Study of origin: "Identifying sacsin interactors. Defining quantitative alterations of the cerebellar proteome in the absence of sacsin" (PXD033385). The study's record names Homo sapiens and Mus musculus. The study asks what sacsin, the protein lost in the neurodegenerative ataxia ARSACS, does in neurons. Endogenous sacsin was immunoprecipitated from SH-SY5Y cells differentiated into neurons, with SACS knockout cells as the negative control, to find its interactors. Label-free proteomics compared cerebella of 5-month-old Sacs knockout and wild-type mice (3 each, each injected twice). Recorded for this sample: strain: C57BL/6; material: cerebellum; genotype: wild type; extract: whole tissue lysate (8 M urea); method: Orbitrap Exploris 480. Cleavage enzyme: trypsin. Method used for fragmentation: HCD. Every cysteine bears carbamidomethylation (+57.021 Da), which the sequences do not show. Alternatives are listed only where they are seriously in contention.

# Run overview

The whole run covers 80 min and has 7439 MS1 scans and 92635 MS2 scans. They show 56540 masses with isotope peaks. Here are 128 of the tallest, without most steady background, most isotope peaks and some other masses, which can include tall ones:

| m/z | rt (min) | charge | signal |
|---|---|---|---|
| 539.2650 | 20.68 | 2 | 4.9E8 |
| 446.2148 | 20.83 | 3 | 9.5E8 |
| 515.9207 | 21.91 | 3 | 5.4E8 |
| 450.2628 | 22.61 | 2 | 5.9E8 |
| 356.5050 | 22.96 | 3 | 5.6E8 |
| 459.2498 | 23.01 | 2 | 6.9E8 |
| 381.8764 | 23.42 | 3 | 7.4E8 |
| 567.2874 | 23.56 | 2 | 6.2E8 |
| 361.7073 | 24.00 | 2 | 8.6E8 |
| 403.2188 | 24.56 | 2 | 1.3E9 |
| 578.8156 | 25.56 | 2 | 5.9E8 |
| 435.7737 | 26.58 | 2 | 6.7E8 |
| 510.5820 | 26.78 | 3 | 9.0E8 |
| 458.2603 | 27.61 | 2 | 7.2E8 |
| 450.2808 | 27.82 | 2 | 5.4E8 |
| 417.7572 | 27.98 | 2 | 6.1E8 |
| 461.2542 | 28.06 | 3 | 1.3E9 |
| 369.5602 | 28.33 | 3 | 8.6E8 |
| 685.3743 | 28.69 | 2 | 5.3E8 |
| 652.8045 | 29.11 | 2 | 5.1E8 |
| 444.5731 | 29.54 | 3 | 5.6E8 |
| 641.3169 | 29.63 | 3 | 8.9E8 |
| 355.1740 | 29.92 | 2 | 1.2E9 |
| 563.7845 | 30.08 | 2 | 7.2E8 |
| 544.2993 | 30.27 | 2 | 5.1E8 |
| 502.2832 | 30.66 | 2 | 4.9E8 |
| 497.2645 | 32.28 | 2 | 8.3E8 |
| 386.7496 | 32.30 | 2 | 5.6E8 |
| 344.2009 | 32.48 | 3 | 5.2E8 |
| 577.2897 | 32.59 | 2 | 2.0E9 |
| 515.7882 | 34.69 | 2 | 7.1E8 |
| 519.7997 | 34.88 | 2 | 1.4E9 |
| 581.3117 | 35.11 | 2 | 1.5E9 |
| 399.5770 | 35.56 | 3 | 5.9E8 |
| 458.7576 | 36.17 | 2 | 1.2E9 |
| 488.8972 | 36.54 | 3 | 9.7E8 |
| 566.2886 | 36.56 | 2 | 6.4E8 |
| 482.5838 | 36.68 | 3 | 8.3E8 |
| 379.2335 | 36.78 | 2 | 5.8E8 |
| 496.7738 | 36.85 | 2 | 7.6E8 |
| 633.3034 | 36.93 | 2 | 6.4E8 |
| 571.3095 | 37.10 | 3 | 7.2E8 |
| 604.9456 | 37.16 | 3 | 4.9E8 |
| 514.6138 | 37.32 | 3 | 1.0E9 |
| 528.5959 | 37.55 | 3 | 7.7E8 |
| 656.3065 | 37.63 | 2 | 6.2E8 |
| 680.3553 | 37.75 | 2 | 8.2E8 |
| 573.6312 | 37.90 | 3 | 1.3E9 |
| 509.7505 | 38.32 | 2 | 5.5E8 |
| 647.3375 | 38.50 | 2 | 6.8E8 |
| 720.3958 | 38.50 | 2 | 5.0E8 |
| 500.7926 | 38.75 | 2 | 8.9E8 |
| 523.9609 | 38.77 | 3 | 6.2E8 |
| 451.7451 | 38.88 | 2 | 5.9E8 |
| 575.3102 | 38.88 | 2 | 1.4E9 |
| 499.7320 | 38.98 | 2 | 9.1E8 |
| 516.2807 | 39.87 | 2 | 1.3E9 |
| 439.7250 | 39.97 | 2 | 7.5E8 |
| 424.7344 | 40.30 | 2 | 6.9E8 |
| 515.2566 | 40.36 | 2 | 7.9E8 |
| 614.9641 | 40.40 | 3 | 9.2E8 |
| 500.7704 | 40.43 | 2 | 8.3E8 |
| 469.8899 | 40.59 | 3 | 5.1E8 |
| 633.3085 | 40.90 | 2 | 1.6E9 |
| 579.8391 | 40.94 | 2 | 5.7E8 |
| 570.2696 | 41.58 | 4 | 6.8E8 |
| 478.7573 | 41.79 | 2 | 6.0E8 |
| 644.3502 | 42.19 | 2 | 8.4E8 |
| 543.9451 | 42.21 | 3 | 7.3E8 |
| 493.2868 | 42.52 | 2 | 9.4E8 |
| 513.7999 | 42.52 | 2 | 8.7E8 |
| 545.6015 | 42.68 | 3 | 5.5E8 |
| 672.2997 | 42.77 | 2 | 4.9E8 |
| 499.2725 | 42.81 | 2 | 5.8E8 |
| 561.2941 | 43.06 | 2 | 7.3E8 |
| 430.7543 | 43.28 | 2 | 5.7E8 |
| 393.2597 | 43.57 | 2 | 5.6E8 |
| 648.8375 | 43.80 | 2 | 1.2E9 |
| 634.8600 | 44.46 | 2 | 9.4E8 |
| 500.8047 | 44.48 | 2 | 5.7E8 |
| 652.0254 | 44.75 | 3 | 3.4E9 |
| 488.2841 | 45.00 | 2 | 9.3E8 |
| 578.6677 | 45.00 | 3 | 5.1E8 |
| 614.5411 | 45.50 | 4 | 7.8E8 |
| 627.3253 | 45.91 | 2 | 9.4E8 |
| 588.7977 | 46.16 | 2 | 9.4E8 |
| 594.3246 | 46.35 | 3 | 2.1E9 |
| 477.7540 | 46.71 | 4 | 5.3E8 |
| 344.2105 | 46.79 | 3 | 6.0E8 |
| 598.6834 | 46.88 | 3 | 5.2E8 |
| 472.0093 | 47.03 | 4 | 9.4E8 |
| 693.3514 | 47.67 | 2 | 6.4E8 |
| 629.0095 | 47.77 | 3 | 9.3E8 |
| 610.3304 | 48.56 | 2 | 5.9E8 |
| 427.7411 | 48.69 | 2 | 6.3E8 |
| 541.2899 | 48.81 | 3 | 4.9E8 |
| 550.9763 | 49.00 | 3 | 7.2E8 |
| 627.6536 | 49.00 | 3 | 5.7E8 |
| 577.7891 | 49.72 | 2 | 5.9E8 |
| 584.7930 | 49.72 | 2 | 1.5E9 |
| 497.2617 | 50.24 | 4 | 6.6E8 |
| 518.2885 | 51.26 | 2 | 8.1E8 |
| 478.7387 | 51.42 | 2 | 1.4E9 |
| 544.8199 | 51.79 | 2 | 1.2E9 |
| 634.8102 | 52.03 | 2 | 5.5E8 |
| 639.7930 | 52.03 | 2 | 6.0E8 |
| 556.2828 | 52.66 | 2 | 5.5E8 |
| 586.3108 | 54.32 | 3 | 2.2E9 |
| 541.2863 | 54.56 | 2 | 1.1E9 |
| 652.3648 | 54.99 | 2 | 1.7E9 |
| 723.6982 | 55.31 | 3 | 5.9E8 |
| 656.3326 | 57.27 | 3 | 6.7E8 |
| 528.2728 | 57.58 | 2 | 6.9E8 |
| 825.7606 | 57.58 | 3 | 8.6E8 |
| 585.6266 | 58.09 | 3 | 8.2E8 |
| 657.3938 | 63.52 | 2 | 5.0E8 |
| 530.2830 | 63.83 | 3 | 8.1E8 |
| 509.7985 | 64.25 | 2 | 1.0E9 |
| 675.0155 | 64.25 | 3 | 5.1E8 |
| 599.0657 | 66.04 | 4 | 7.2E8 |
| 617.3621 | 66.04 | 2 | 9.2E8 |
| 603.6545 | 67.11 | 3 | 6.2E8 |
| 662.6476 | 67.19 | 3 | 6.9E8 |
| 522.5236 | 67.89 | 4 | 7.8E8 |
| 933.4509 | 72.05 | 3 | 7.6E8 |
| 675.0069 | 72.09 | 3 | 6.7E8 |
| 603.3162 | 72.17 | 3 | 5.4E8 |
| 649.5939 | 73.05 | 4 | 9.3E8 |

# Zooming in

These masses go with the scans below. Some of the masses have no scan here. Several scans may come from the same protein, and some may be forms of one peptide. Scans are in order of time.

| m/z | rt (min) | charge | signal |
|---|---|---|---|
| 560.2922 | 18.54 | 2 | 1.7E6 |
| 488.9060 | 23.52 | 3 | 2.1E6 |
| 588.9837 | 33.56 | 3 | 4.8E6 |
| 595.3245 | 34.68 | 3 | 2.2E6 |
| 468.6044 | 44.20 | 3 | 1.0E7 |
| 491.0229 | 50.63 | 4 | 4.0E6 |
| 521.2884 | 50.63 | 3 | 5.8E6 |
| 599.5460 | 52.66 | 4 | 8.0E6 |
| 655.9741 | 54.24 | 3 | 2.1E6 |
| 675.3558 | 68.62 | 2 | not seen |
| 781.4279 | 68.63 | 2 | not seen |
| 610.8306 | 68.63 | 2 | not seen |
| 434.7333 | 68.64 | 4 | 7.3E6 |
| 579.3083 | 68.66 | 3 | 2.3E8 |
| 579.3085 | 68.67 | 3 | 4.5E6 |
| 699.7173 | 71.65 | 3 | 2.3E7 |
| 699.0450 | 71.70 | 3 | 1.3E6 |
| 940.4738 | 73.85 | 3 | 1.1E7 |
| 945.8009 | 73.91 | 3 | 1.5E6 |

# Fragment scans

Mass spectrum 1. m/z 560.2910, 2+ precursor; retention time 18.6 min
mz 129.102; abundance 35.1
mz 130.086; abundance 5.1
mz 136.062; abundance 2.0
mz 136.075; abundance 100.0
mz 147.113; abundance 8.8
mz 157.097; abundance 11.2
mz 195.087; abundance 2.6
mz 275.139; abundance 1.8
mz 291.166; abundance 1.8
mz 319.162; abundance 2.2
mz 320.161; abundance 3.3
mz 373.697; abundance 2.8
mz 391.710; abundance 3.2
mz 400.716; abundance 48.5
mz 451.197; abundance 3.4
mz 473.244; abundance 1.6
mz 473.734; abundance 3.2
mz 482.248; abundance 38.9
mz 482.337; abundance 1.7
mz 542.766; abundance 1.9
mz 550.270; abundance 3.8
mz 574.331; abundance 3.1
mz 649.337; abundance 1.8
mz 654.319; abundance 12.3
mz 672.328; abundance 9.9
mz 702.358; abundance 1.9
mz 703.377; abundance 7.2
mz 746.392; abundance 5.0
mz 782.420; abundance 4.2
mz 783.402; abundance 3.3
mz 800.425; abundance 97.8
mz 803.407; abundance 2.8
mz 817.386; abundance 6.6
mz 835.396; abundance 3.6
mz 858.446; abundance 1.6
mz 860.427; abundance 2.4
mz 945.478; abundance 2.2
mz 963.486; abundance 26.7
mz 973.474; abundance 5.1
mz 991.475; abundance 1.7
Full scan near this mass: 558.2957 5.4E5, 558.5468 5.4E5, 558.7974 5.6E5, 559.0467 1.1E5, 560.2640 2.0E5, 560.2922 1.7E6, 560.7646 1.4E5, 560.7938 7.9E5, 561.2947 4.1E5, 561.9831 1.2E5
Matched peaks:
147.11	y1
319.16	y3
574.33	y5
703.38	y6
800.43	y7
400.72	y7++
963.49	y8
482.25	y8++
157.10	b2
320.16	b3
702.36	b6
858.45	b8
973.47	b9
130.09	y1-NH3
782.42	y7-H2O
391.71	y7-H2O++
945.48	y8-H2O
473.24	y8-H2O++
473.73	y8-NH3++
129.10	a2
654.32	int. PERVGD
136.08	immonium Y
Best candidate: GVYPERVGDK - 99%
Source protein: Dynamin-1 (Dnm1, P39053)

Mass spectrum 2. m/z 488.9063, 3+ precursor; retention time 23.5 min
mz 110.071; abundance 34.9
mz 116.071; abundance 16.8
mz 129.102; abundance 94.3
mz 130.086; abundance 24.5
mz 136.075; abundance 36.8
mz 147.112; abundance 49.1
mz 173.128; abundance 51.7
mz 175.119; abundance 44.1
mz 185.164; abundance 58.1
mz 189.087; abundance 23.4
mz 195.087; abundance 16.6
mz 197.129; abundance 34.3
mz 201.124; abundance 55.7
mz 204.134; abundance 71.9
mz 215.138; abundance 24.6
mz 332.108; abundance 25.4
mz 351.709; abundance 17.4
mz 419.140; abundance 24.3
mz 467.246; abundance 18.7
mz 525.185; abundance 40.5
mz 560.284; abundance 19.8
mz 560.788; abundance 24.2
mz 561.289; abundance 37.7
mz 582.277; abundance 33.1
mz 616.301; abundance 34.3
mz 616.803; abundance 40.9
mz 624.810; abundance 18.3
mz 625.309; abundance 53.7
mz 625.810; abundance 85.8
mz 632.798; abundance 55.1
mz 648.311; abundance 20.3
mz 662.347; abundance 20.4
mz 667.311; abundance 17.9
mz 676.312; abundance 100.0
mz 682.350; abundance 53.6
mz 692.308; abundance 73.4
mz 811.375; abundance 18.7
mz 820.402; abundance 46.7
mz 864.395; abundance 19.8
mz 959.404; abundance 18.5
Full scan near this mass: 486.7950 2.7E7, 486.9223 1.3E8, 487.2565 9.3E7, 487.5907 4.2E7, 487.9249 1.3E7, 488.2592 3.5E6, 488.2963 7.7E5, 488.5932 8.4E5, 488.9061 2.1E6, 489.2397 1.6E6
Matched peaks:
147.11	y1
204.13	y2
692.31	y6
820.40	y7
467.25	y8++
582.28	y10++
632.80	y11++
676.31	y12++
201.12	b2
129.10	y1-H2O
130.09	y1-NH3
667.31	y12-H2O++
173.13	a2
332.11	int. TDD
419.14	int. STDD
Best candidate: LSTDDLKTEEEGK - 99%
Source protein: Sodium channel regulatory subunit beta-2 (Scn2b, Q56A07)

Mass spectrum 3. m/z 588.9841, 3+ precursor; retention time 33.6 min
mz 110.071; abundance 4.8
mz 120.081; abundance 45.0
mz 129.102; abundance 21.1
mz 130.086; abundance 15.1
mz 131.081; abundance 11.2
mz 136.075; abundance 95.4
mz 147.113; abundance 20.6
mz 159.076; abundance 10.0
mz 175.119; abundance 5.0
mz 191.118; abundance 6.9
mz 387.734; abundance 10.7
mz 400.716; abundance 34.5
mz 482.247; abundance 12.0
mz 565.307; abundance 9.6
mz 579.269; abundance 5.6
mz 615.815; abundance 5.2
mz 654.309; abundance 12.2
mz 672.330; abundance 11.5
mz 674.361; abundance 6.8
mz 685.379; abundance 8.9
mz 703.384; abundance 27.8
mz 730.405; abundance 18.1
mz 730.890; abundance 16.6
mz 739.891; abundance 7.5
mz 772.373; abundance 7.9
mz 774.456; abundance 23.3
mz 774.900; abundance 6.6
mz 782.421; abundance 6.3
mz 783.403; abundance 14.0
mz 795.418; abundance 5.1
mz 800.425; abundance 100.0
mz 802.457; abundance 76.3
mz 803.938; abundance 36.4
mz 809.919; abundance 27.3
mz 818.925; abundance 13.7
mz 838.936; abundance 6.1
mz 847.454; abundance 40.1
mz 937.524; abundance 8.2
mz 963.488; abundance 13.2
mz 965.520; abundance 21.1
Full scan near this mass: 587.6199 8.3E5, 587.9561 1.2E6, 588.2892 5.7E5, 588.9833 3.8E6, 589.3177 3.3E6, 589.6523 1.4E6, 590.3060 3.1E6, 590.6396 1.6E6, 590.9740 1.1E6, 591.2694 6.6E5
Relative to scan 1, the neutral mass is about 645.36 Da heavier. Recurring here: scan 1's y1, y7, y7++, y8 and y8++. Shifted by that mass: scan 1's b2 to 802.46 (b8 here), b3 to 965.52 (b9 here).
Matched peaks:
147.11	y1
800.43	y7
400.72	y7++
963.49	y8
482.25	y8++
730.41	y13++
803.94	y14++
847.45	y15++
565.31	y15+++
159.08	b2
703.38	b7
802.46	b8
965.52	b9
674.36	b12++
809.92	b15++
129.10	y1-H2O
130.09	y1-NH3
782.42	y7-H2O
783.40	y7-NH3
795.42	y14-NH3++
838.94	y15-NH3++
685.38	b7-H2O
131.08	a2
774.46	a8
937.52	a9
120.08	immonium F
136.08	immonium Y
Best candidate: ASFLRAGVYPERVGDK - 99%
Source protein: Dynamin-1 (Dnm1, P39053)

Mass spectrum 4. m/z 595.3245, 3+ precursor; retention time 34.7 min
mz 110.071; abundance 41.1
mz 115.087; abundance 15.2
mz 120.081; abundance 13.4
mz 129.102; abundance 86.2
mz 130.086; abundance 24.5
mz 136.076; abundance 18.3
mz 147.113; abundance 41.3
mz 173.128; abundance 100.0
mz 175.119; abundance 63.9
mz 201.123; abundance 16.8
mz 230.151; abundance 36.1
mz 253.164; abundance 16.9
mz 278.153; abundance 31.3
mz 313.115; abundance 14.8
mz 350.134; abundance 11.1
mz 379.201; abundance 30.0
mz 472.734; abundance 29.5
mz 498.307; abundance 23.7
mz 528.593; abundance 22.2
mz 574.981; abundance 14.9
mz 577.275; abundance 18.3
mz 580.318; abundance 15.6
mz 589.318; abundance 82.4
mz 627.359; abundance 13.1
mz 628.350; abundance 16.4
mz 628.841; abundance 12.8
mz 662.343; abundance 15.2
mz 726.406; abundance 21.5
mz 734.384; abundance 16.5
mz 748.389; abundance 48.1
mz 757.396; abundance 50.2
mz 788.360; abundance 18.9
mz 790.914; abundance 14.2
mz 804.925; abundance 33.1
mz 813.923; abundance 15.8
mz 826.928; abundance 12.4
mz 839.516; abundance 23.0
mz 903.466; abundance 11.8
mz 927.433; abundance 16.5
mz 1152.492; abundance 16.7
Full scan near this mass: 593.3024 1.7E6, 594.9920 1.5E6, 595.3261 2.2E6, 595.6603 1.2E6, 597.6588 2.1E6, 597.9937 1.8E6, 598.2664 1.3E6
Matched peaks:
175.12	y1
627.36	y5
839.52	y7
498.31	y8++
628.35	y10++
757.40	y12++
788.36	b6
472.73	b7++
748.39	b12++
804.93	b13++
826.93	y13-NH3++
253.16	b2-NH3
927.43	b7-NH3
589.32	precursor-NH3+++
173.13	int. VT-CO
201.12	int. VT
110.07	immonium H
Best candidate: LREEMERIVTTHIR via the M+1 peak - 99%
Source protein: Dynamin-1 (Dnm1, P39053)

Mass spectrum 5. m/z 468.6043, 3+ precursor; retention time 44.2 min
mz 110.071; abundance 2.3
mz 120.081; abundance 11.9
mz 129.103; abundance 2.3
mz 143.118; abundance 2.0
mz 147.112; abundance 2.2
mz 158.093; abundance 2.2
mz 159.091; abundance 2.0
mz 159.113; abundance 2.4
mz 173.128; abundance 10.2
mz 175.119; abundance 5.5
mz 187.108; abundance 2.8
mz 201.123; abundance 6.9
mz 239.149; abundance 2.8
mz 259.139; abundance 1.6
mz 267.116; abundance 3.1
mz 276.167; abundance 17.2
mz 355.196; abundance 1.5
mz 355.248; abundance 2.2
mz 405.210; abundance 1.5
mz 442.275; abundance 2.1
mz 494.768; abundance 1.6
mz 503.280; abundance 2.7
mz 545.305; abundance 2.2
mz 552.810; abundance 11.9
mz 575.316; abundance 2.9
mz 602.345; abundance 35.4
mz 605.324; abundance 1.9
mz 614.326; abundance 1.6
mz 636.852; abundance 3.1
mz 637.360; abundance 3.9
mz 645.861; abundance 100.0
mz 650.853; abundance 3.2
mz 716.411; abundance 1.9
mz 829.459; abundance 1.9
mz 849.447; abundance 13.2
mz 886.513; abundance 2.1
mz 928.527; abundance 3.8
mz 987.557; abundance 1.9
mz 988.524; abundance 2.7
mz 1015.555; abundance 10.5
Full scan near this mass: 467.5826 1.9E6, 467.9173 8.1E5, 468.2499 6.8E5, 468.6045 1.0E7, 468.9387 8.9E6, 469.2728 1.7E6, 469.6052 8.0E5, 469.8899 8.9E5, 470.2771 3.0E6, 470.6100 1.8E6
Matched peaks:
175.12	y1
276.17	y2
405.21	y3
605.32	y5
849.45	y7
503.28	y8++
552.81	y9++
602.35	y10++
645.86	y11++
201.12	b2
886.51	b8
158.09	y1-NH3
259.14	y2-NH3
988.52	y8-NH3
494.77	y8-NH3++
636.85	y11-H2O++
173.13	a2
159.11	int. SV-CO
187.11	int. SV
355.25	int. VVR
442.28	int. SVVR
120.08	immonium F
Best candidate: ISVVRPFSIETR - 99%
Source protein: Transforming acidic coiled-coil-containing protein 1 (Tacc1, Q6Y685)

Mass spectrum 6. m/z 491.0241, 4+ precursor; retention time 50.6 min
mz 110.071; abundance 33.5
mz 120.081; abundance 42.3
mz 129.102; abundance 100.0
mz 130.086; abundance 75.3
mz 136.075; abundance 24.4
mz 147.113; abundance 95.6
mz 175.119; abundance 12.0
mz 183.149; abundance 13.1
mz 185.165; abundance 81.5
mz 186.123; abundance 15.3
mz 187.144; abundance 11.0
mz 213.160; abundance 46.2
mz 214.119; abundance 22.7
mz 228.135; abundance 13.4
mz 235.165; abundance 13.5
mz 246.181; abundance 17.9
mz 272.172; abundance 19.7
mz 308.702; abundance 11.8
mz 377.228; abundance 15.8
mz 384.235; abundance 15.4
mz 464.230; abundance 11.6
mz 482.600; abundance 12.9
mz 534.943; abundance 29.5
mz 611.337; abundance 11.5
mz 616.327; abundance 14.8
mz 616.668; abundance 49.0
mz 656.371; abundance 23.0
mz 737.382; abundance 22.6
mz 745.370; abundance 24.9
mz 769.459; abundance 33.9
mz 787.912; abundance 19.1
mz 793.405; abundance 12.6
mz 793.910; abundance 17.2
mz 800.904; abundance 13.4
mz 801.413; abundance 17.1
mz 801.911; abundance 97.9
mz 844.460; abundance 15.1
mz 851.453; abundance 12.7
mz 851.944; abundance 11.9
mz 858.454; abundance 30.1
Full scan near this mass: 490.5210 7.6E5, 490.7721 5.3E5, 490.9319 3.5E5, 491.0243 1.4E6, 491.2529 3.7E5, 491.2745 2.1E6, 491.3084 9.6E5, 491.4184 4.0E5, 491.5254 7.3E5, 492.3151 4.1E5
Matched peaks:
147.11	y1
246.18	y2
616.67	y14+++
228.14	b2
384.24	b3
801.91	b12++
534.94	b12+++
858.45	b13++
129.10	y1-H2O
130.09	y1-NH3
793.41	b12-NH3++
185.17	int. LV-CO
213.16	int. LV
110.07	immonium H
120.08	immonium F
793.91	b12-NH3++ 13C
Best candidate: INRIFH[Oxidation]ERFPFELVK - 30% or INRIFHERFP[Oxidation]FELVK - 20% or INRIFHERFP[Oxidation]FEIVK - 20% or other - 30%
Source protein: Dynamin-1 (Dnm1, P39053) (or a close relative), if the peptide is right

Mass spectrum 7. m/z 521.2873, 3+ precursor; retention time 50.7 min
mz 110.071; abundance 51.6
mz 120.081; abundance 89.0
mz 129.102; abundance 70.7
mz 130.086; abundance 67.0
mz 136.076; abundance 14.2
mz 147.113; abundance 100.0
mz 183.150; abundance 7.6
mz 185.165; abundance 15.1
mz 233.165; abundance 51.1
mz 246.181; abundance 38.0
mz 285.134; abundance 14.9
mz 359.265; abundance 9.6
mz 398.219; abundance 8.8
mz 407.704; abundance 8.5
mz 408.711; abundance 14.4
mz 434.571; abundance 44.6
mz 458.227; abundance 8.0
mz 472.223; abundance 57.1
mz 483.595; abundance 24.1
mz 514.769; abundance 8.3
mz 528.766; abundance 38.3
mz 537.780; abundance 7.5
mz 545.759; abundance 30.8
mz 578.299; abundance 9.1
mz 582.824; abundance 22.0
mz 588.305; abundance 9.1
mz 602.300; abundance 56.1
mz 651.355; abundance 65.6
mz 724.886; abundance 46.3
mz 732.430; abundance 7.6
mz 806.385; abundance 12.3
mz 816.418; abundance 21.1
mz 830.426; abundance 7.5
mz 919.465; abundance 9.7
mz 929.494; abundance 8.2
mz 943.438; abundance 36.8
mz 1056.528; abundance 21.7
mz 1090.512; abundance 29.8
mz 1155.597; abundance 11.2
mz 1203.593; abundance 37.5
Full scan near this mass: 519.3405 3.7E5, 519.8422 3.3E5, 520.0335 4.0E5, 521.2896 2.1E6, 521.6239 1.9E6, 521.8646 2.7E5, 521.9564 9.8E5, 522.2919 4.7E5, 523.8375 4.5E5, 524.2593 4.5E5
Matched peaks:
147.11	y1
246.18	y2
359.27	y3
732.43	y6
582.82	y9++
651.36	y10++
434.57	y10+++
724.89	y11++
483.60	y11+++
398.22	b3
830.43	b6
537.78	b8++
1203.59	b9
602.30	b9++
129.10	y1-H2O
130.09	y1-NH3
233.17	a2
285.13	int. FH
110.07	immonium H
120.08	immonium F
Best candidate: IFHERFPFELVK - 50% or IFHERFPFEIVK - 50%
Leucine and isoleucine cannot be told apart here.
Source protein: Dynamin-1 (Dnm1, P39053) (or a close relative)

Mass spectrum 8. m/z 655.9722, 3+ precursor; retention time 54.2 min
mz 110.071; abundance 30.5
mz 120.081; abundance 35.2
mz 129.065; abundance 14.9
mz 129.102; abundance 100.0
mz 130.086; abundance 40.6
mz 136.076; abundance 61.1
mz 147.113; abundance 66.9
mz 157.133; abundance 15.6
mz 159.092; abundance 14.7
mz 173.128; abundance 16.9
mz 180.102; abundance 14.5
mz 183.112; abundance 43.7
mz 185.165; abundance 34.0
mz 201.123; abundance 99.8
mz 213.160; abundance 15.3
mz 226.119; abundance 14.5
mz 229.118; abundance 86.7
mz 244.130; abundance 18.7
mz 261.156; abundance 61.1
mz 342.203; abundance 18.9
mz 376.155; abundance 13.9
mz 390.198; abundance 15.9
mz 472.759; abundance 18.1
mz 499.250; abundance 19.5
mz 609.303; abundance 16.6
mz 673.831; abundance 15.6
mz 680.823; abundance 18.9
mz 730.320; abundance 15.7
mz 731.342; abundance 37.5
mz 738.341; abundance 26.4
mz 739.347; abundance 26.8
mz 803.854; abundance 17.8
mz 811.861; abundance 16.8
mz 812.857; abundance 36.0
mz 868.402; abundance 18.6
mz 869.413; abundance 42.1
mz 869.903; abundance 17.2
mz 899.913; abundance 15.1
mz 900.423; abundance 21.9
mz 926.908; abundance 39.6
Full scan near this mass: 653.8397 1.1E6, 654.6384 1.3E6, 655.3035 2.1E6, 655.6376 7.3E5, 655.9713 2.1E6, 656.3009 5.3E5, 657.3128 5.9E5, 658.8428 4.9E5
Matched peaks:
147.11	y1
261.16	y2
390.20	y3
472.76	y8++
609.30	y11++
673.83	y12++
731.34	y13++
812.86	y14++
869.41	y15++
926.91	y16++
229.12	b2
342.20	b3
129.10	y1-H2O
130.09	y1-NH3
244.13	y2-NH3
803.85	y14-H2O++
201.12	a2
185.17	int. VL-CO
213.16	int. VL
Best candidate: LDLM[Dioxidation]DEGTDARDVLENK - 90%
Source protein: Dynamin-1 (Dnm1, P39053) (or a close relative)

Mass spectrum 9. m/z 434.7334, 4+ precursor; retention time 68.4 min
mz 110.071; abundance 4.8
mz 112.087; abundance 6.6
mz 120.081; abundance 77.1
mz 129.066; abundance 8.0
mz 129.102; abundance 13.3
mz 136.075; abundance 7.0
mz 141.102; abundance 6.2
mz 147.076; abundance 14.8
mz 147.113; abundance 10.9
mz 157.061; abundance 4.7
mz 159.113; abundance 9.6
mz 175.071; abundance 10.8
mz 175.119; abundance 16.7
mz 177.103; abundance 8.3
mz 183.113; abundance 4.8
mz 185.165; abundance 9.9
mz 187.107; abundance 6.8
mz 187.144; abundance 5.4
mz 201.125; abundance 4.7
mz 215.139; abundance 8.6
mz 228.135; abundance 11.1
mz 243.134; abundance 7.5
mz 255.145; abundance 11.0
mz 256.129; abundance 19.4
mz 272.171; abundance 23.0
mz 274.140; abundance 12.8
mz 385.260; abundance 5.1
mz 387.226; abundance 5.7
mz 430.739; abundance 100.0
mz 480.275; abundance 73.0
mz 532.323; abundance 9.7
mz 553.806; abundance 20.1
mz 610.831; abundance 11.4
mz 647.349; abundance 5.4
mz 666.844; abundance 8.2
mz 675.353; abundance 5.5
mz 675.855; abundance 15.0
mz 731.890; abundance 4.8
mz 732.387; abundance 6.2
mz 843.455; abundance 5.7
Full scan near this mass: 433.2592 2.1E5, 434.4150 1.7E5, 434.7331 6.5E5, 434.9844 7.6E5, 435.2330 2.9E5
Matched peaks:
175.12	y1
272.17	y2
385.26	y3
532.32	y4
647.35	y5
430.74	y7++
480.28	y8++
553.81	y9++
610.83	y10++
675.35	y11++
731.89	y12++
175.07	b2
274.14	b3
387.23	b4
255.15	y2-NH3
843.46	y7-NH3
666.84	y11-NH3++
157.06	b2-H2O
256.13	b3-H2O
147.08	a2
159.11	int. SV-CO
187.11	int. SV
215.14	int. LE-CO
243.13	int. LE
112.09	immonium R-NH3
120.08	immonium F
732.39	y12++ 13C
Best candidate: SSVLENFVGRDFLPR - 99%
Source protein: Dynamin-1 (Dnm1, P39053) (or a close relative)

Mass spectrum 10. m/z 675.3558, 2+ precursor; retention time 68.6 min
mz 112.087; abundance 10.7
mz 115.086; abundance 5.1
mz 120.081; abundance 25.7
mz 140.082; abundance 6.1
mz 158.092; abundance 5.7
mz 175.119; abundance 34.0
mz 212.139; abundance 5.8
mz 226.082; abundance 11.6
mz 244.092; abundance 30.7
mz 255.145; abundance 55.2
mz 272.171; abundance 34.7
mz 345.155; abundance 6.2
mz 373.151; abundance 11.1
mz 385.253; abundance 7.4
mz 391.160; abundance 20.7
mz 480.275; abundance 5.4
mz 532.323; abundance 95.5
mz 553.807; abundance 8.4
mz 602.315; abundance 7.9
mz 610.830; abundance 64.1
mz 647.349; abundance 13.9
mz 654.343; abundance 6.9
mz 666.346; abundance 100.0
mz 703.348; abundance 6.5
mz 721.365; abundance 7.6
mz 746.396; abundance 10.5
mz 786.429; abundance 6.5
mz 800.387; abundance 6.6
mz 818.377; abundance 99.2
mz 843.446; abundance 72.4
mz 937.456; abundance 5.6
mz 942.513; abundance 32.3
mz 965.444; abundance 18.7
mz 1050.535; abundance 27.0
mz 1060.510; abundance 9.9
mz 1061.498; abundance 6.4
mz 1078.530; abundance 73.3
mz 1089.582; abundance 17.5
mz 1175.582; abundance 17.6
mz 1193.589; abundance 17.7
Relative to scan 9, the neutral mass is about 386.21 Da lighter. Recurring here: scan 9's y1, y2, y3, y4, y5, y8++, y9++ and y10++.
Matched peaks:
175.12	y1
272.17	y2
385.25	y3
532.32	y4
647.35	y5
480.28	y8++
553.81	y9++
610.83	y10++
244.09	b2
391.16	b3
703.35	b6
818.38	b7
965.44	b8
1078.53	b9
1175.58	b10
158.09	y1-NH3
255.15	y2-NH3
786.43	y6-NH3
843.45	y7-NH3
942.51	y8-NH3
1089.58	y9-NH3
602.32	y10-NH3++
226.08	b2-H2O
373.15	b3-H2O
1060.51	b9-H2O
1061.50	b9-NH3
937.46	a8
1050.54	a9
666.35	precursor-H2O++
112.09	immonium R-NH3
120.08	immonium F
Best candidate: ENFVGRDFLPR - 90%
Source protein: Dynamin-1 (Dnm1, P39053) (or a close relative)

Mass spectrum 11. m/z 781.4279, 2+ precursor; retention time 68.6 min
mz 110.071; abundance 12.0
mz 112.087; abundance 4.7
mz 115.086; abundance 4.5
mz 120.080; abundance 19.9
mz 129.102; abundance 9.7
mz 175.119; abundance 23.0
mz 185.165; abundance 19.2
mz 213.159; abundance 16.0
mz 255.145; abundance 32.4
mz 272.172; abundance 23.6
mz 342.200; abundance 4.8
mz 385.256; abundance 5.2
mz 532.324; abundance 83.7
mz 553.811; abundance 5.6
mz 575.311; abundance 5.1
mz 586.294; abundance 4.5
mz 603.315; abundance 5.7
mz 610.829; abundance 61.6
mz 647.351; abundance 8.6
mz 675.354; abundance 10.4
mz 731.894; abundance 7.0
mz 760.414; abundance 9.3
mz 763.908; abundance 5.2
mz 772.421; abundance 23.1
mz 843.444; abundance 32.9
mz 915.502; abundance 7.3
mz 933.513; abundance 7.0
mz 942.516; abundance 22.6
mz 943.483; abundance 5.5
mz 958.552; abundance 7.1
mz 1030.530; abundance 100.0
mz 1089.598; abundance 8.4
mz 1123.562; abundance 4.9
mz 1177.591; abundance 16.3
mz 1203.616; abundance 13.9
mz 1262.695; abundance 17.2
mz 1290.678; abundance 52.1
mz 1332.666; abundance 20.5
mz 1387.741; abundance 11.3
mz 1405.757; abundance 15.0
Against scan 9, this peptide measures about 174.06 Da lighter. Recurring here: scan 9's y2, y3, y4, y5, y9++, y10++, y11++ and y12++. Moved by the same mass: scan 9's b4 to 213.16 (b2 here).
Matched peaks:
175.12	y1
272.17	y2
385.26	y3
532.32	y4
647.35	y5
553.81	y9++
610.83	y10++
675.35	y11++
731.89	y12++
213.16	b2
342.20	b3
603.32	b5
915.50	b8
1030.53	b9
1177.59	b10
1290.68	b11
1387.74	b12
255.15	y2-NH3
843.44	y7-NH3
942.52	y8-NH3
1203.62	y10-NH3
1332.67	y11-NH3
185.17	a2
1262.70	a11
772.42	precursor-H2O++
112.09	immonium R-NH3
120.08	immonium F
Best candidate: VLENFVGRDFLPR - 99%
Source protein: Dynamin-1 (Dnm1, P39053) (or a close relative)

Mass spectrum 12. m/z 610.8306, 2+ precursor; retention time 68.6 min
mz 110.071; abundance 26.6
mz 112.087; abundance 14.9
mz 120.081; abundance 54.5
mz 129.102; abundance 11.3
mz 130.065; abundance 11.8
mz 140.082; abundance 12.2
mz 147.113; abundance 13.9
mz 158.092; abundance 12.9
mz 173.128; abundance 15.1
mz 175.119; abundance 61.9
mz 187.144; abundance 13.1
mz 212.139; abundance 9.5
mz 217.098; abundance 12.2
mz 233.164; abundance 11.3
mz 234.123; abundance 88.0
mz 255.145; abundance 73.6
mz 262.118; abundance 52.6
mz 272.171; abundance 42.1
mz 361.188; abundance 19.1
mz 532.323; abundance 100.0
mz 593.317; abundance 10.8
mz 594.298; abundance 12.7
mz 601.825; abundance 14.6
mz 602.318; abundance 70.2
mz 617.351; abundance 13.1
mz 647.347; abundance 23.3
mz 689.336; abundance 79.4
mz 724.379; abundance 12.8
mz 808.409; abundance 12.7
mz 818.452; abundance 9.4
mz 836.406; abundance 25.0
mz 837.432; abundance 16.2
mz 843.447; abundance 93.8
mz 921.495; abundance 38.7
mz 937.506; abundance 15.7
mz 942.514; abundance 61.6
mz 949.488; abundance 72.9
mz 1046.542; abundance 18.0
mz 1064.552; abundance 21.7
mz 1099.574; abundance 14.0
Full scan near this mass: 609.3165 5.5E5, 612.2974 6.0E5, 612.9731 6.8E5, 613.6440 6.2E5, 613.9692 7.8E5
Compared with scan 10, the neutral mass is about 129.05 Da lighter. Recurring here: scan 10's y1, y2, y4 and y5. Shifted by that mass: scan 10's b3 to 262.12 (b2 here), b7 to 689.34 (b6 here), b8 to 836.41 (b7 here), b9 to 949.49 (b8 here), b10 to 1046.54 (b9 here).
Matched peaks:
175.12	y1
272.17	y2
532.32	y4
647.35	y5
262.12	b2
361.19	b3
689.34	b6
836.41	b7
949.49	b8
1046.54	b9
158.09	y1-NH3
255.15	y2-NH3
843.45	y7-NH3
942.51	y8-NH3
234.12	a2
808.41	a7
921.50	a8
601.83	precursor-H2O++
602.32	precursor-NH3++
112.09	immonium R-NH3
120.08	immonium F
Best candidate: NFVGRDFLPR - 99%
Source protein: Dynamin-1 (Dnm1, P39053) (or a close relative)

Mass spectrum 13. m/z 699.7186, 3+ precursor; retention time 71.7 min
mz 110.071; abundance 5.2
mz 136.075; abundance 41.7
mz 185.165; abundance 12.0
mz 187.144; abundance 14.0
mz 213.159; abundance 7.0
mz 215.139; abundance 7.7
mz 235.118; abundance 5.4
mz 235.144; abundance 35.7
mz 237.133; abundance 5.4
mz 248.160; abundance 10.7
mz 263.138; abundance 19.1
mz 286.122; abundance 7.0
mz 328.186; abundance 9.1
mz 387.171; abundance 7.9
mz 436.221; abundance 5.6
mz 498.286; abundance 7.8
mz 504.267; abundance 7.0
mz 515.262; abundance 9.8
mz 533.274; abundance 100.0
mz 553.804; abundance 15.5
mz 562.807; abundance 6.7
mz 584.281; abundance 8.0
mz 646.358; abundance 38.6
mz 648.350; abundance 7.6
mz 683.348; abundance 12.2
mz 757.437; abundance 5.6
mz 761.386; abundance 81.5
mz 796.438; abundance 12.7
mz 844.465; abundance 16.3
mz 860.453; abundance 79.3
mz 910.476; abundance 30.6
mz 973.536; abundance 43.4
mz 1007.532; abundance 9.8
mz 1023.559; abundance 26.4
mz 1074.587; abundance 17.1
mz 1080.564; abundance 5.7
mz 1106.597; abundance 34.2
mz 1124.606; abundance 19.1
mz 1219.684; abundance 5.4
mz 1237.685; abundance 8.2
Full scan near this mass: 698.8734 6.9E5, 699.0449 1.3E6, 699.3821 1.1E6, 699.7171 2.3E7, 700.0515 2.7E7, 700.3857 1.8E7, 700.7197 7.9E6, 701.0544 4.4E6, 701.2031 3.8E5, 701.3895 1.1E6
Matched peaks:
248.16	y2
436.22	y4
533.27	y5
646.36	y6
761.39	y7
860.45	y8
973.54	y9
1074.59	y10
757.44	y14++
263.14	b2
584.28	b5
683.35	b6
796.44	b7
910.48	b8
1023.56	b9
1124.61	b10
562.81	b10++
1237.69	b11
515.26	y5-H2O
1106.60	b10-H2O
553.80	b10-H2O++
1219.68	b11-H2O
235.14	a2
185.17	int. VL-CO
187.14	int. LT-CO
213.16	int. VL
215.14	int. LT
235.12	int. PH
237.13	int. HV
286.12	int. PGM
328.19	int. LVD
387.17	int. PGMT
110.07	immonium H
136.08	immonium Y
Best candidate: VYSPHVLNLTLVDLPGMTK - 99%
Source protein: Dynamin-1 (Dnm1, P39053)

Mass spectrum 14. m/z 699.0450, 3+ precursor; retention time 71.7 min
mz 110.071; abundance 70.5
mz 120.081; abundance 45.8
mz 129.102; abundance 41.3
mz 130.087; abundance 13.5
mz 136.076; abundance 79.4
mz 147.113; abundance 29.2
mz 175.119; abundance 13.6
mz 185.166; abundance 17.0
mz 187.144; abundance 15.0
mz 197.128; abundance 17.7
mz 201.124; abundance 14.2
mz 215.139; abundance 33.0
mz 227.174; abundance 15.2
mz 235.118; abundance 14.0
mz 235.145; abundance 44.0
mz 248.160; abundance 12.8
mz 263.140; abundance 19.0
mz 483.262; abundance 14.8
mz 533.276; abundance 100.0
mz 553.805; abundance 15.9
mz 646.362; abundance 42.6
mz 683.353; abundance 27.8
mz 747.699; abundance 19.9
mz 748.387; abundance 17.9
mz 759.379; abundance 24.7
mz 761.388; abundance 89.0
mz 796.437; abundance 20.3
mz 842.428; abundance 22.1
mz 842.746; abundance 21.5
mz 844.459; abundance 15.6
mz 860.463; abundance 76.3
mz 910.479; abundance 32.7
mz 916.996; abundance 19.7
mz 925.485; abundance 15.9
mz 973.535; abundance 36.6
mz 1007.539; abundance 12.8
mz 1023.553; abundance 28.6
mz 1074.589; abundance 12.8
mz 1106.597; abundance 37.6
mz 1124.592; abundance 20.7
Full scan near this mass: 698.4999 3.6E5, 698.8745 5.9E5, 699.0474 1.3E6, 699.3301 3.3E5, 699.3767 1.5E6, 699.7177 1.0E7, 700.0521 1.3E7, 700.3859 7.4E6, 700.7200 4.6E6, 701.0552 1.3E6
Against scan 13, the neutral mass is about 2.02 Da lighter. Shared peaks include scan 13's b2, b6, b7, b8, b9, b10 and y2. Moved by the same mass: that scan's y7 to 759.38.
Matched peaks:
147.11	y1
248.16	y2
759.38	y7
917.00	y17++
263.14	b2
683.35	b6
796.44	b7
910.48	b8
1023.55	b9
1124.59	b10
129.10	y1-H2O
130.09	y1-NH3
1106.60	b10-H2O
553.81	b10-H2O++
235.15	a2
187.14	int. LT-CO
197.13	int. LT-H2O
215.14	int. LT
235.12	int. PH
110.07	immonium H
136.08	immonium Y
Best candidate: VYSPHVLNLTLVD[Dehydrated]LP[Oxidation]GMTK - 55% or VYSPHVLNLT[Dehydrated]LVDLPGM[Oxidation]TK - 20% or VYSPHVLNLTLVD[Dehydrated]LPGM[Oxidation]TK - 10% or other - 15%
The fragments leave the site open.
Source protein: Dynamin-1 (Dnm1, P39053)

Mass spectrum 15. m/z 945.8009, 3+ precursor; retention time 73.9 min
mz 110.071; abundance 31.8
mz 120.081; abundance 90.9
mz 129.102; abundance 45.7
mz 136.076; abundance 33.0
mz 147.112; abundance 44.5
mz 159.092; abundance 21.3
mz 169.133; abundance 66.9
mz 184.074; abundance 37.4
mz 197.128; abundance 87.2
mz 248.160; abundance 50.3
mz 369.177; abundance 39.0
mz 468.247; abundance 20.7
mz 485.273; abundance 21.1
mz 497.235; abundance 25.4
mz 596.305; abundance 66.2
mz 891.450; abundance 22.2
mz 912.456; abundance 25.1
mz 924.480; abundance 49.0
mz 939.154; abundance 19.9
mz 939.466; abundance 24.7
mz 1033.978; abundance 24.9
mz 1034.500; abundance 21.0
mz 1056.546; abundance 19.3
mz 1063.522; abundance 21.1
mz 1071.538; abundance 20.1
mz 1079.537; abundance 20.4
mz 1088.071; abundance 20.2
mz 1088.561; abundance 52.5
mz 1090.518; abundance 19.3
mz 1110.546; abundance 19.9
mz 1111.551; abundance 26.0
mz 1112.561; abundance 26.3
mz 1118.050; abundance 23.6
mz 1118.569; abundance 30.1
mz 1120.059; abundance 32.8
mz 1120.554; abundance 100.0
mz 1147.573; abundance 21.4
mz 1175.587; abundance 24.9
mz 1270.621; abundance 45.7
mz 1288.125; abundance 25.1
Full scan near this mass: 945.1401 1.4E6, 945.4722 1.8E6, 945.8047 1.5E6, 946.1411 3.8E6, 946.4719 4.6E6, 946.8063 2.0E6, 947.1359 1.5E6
Matched peaks:
147.11	y1
248.16	y2
1120.55	y18++
1270.62	y21++
197.13	b2
468.25	b5
596.31	b6
1147.57	b11
129.10	y1-H2O
1063.52	y17-NH3++
1088.56	y18-CH4SO++
1111.55	y18-H2O++
1175.59	y19-H2O++
169.13	a2
924.48	precursor-CH4SO+++
369.18	int. PVGD
497.24	int. PVGDQ
120.08	immonium F
Best candidate: VPVGDQPPDIEFQIRDM[Oxidation]LM[Oxidation]QFVTK - 90%
Source protein: Dynamin-1 (Dnm1, P39053)

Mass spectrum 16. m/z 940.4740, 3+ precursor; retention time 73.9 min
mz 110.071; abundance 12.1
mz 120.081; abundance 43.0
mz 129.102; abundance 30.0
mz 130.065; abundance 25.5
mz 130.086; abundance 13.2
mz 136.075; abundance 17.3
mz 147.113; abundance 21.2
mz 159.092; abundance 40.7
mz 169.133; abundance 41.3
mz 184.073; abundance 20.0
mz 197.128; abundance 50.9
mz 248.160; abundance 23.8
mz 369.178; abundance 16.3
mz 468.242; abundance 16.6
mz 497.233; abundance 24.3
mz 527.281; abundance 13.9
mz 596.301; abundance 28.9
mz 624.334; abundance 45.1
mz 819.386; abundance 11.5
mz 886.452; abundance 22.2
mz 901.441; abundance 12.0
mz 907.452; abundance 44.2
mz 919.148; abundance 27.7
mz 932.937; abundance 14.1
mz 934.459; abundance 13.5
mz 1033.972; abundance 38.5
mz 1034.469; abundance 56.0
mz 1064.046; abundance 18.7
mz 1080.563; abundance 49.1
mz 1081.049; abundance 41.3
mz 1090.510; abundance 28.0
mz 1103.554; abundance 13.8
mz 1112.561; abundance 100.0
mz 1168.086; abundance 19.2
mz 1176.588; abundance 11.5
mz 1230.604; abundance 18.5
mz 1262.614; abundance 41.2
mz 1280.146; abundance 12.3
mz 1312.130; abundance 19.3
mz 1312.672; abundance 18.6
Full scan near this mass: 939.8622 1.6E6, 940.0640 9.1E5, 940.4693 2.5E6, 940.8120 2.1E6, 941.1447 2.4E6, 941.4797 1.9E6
Against scan 15, this peptide measures about 15.98 Da lighter. Shared peaks include that scan's b2, b5, b6, y1 and y2. Moved by the same mass, divided by the ion's charge: scan 15's y18++ to 1112.56, y21++ to 1262.61.
Matched peaks:
147.11	y1
248.16	y2
901.44	y14++
1064.05	y17++
1112.56	y18++
1176.59	y19++
1262.61	y21++
1312.13	y22++
907.45	y23+++
197.13	b2
468.24	b5
596.30	b6
129.10	y1-H2O
130.09	y1-NH3
1080.56	y18-CH4SO++
1103.55	y18-H2O++
1168.09	y19-NH3++
1230.60	y21-CH4SO++
1280.15	y22-CH4SO++
169.13	a2
934.46	precursor-H2O+++
369.18	int. PVGD
497.23	int. PVGDQ
120.08	immonium F
Best candidate: VPVGDQPPDIEFQIRDMLM[Oxidation]QFVTK - 65% or VPVGDQPPDIEFQIRDM[Oxidation]LMQFVTK - 25%
The fragments leave the site open.
Source protein: Dynamin-1 (Dnm1, P39053)

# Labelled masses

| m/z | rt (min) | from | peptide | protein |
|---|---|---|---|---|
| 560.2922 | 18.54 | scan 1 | GVYPERVGDK | Dnm1 |
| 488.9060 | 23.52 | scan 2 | LSTDDLKTEEEGK | Scn2b |
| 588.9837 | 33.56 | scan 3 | ASFLRAGVYPERVGDK | Dnm1 |
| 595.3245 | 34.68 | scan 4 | LREEMERIVTTHIR via the M+1 peak | Dnm1 |
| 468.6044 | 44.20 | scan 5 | ISVVRPFSIETR | Tacc1 |
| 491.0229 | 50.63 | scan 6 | INRIFH[Oxidation]ERFPFELVK (only a guess) | Dnm1 (or a close relative), if the peptide is right |
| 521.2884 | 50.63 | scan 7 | IFHERFPFELVK (I or L uncertain) | Dnm1 (or a close relative) |
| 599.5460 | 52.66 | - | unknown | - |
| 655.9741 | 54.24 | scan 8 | LDLM[Dioxidation]DEGTDARDVLENK | Dnm1 (or a close relative) |
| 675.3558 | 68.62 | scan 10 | ENFVGRDFLPR | Dnm1 (or a close relative) |
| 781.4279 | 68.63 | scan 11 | VLENFVGRDFLPR | Dnm1 (or a close relative) |
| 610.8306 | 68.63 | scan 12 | NFVGRDFLPR | Dnm1 (or a close relative) |
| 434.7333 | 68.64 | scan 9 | SSVLENFVGRDFLPR | Dnm1 (or a close relative) |
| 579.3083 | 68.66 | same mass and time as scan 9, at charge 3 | SSVLENFVGRDFLPR | Dnm1 (or a close relative) |
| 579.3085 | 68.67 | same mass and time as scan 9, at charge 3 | SSVLENFVGRDFLPR | Dnm1 (or a close relative) |
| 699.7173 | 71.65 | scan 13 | VYSPHVLNLTLVDLPGMTK | Dnm1 |
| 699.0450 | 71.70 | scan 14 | VYSPHVLNLTLVD[Dehydrated]LP[Oxidation]GMTK (site uncertain) | Dnm1 |
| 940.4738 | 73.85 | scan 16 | VPVGDQPPDIEFQIRDMLM[Oxidation]QFVTK (site uncertain) | Dnm1 |
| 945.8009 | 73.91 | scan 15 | VPVGDQPPDIEFQIRDM[Oxidation]LM[Oxidation]QFVTK | Dnm1 |

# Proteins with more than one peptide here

- Scans 1, 3, 4, 7, 8, 9, 10, 11, 12, 13, 14, 15 and 16: 11 peptides of Dynamin-1 (Dnm1, P39053). These scans cover residues 45-59, 124-166, 207-223, 365-376, 452-465 and 618-633 of its 867 residues. 6 of the peptides could also come from a close relative. Scan 6 may belong here too.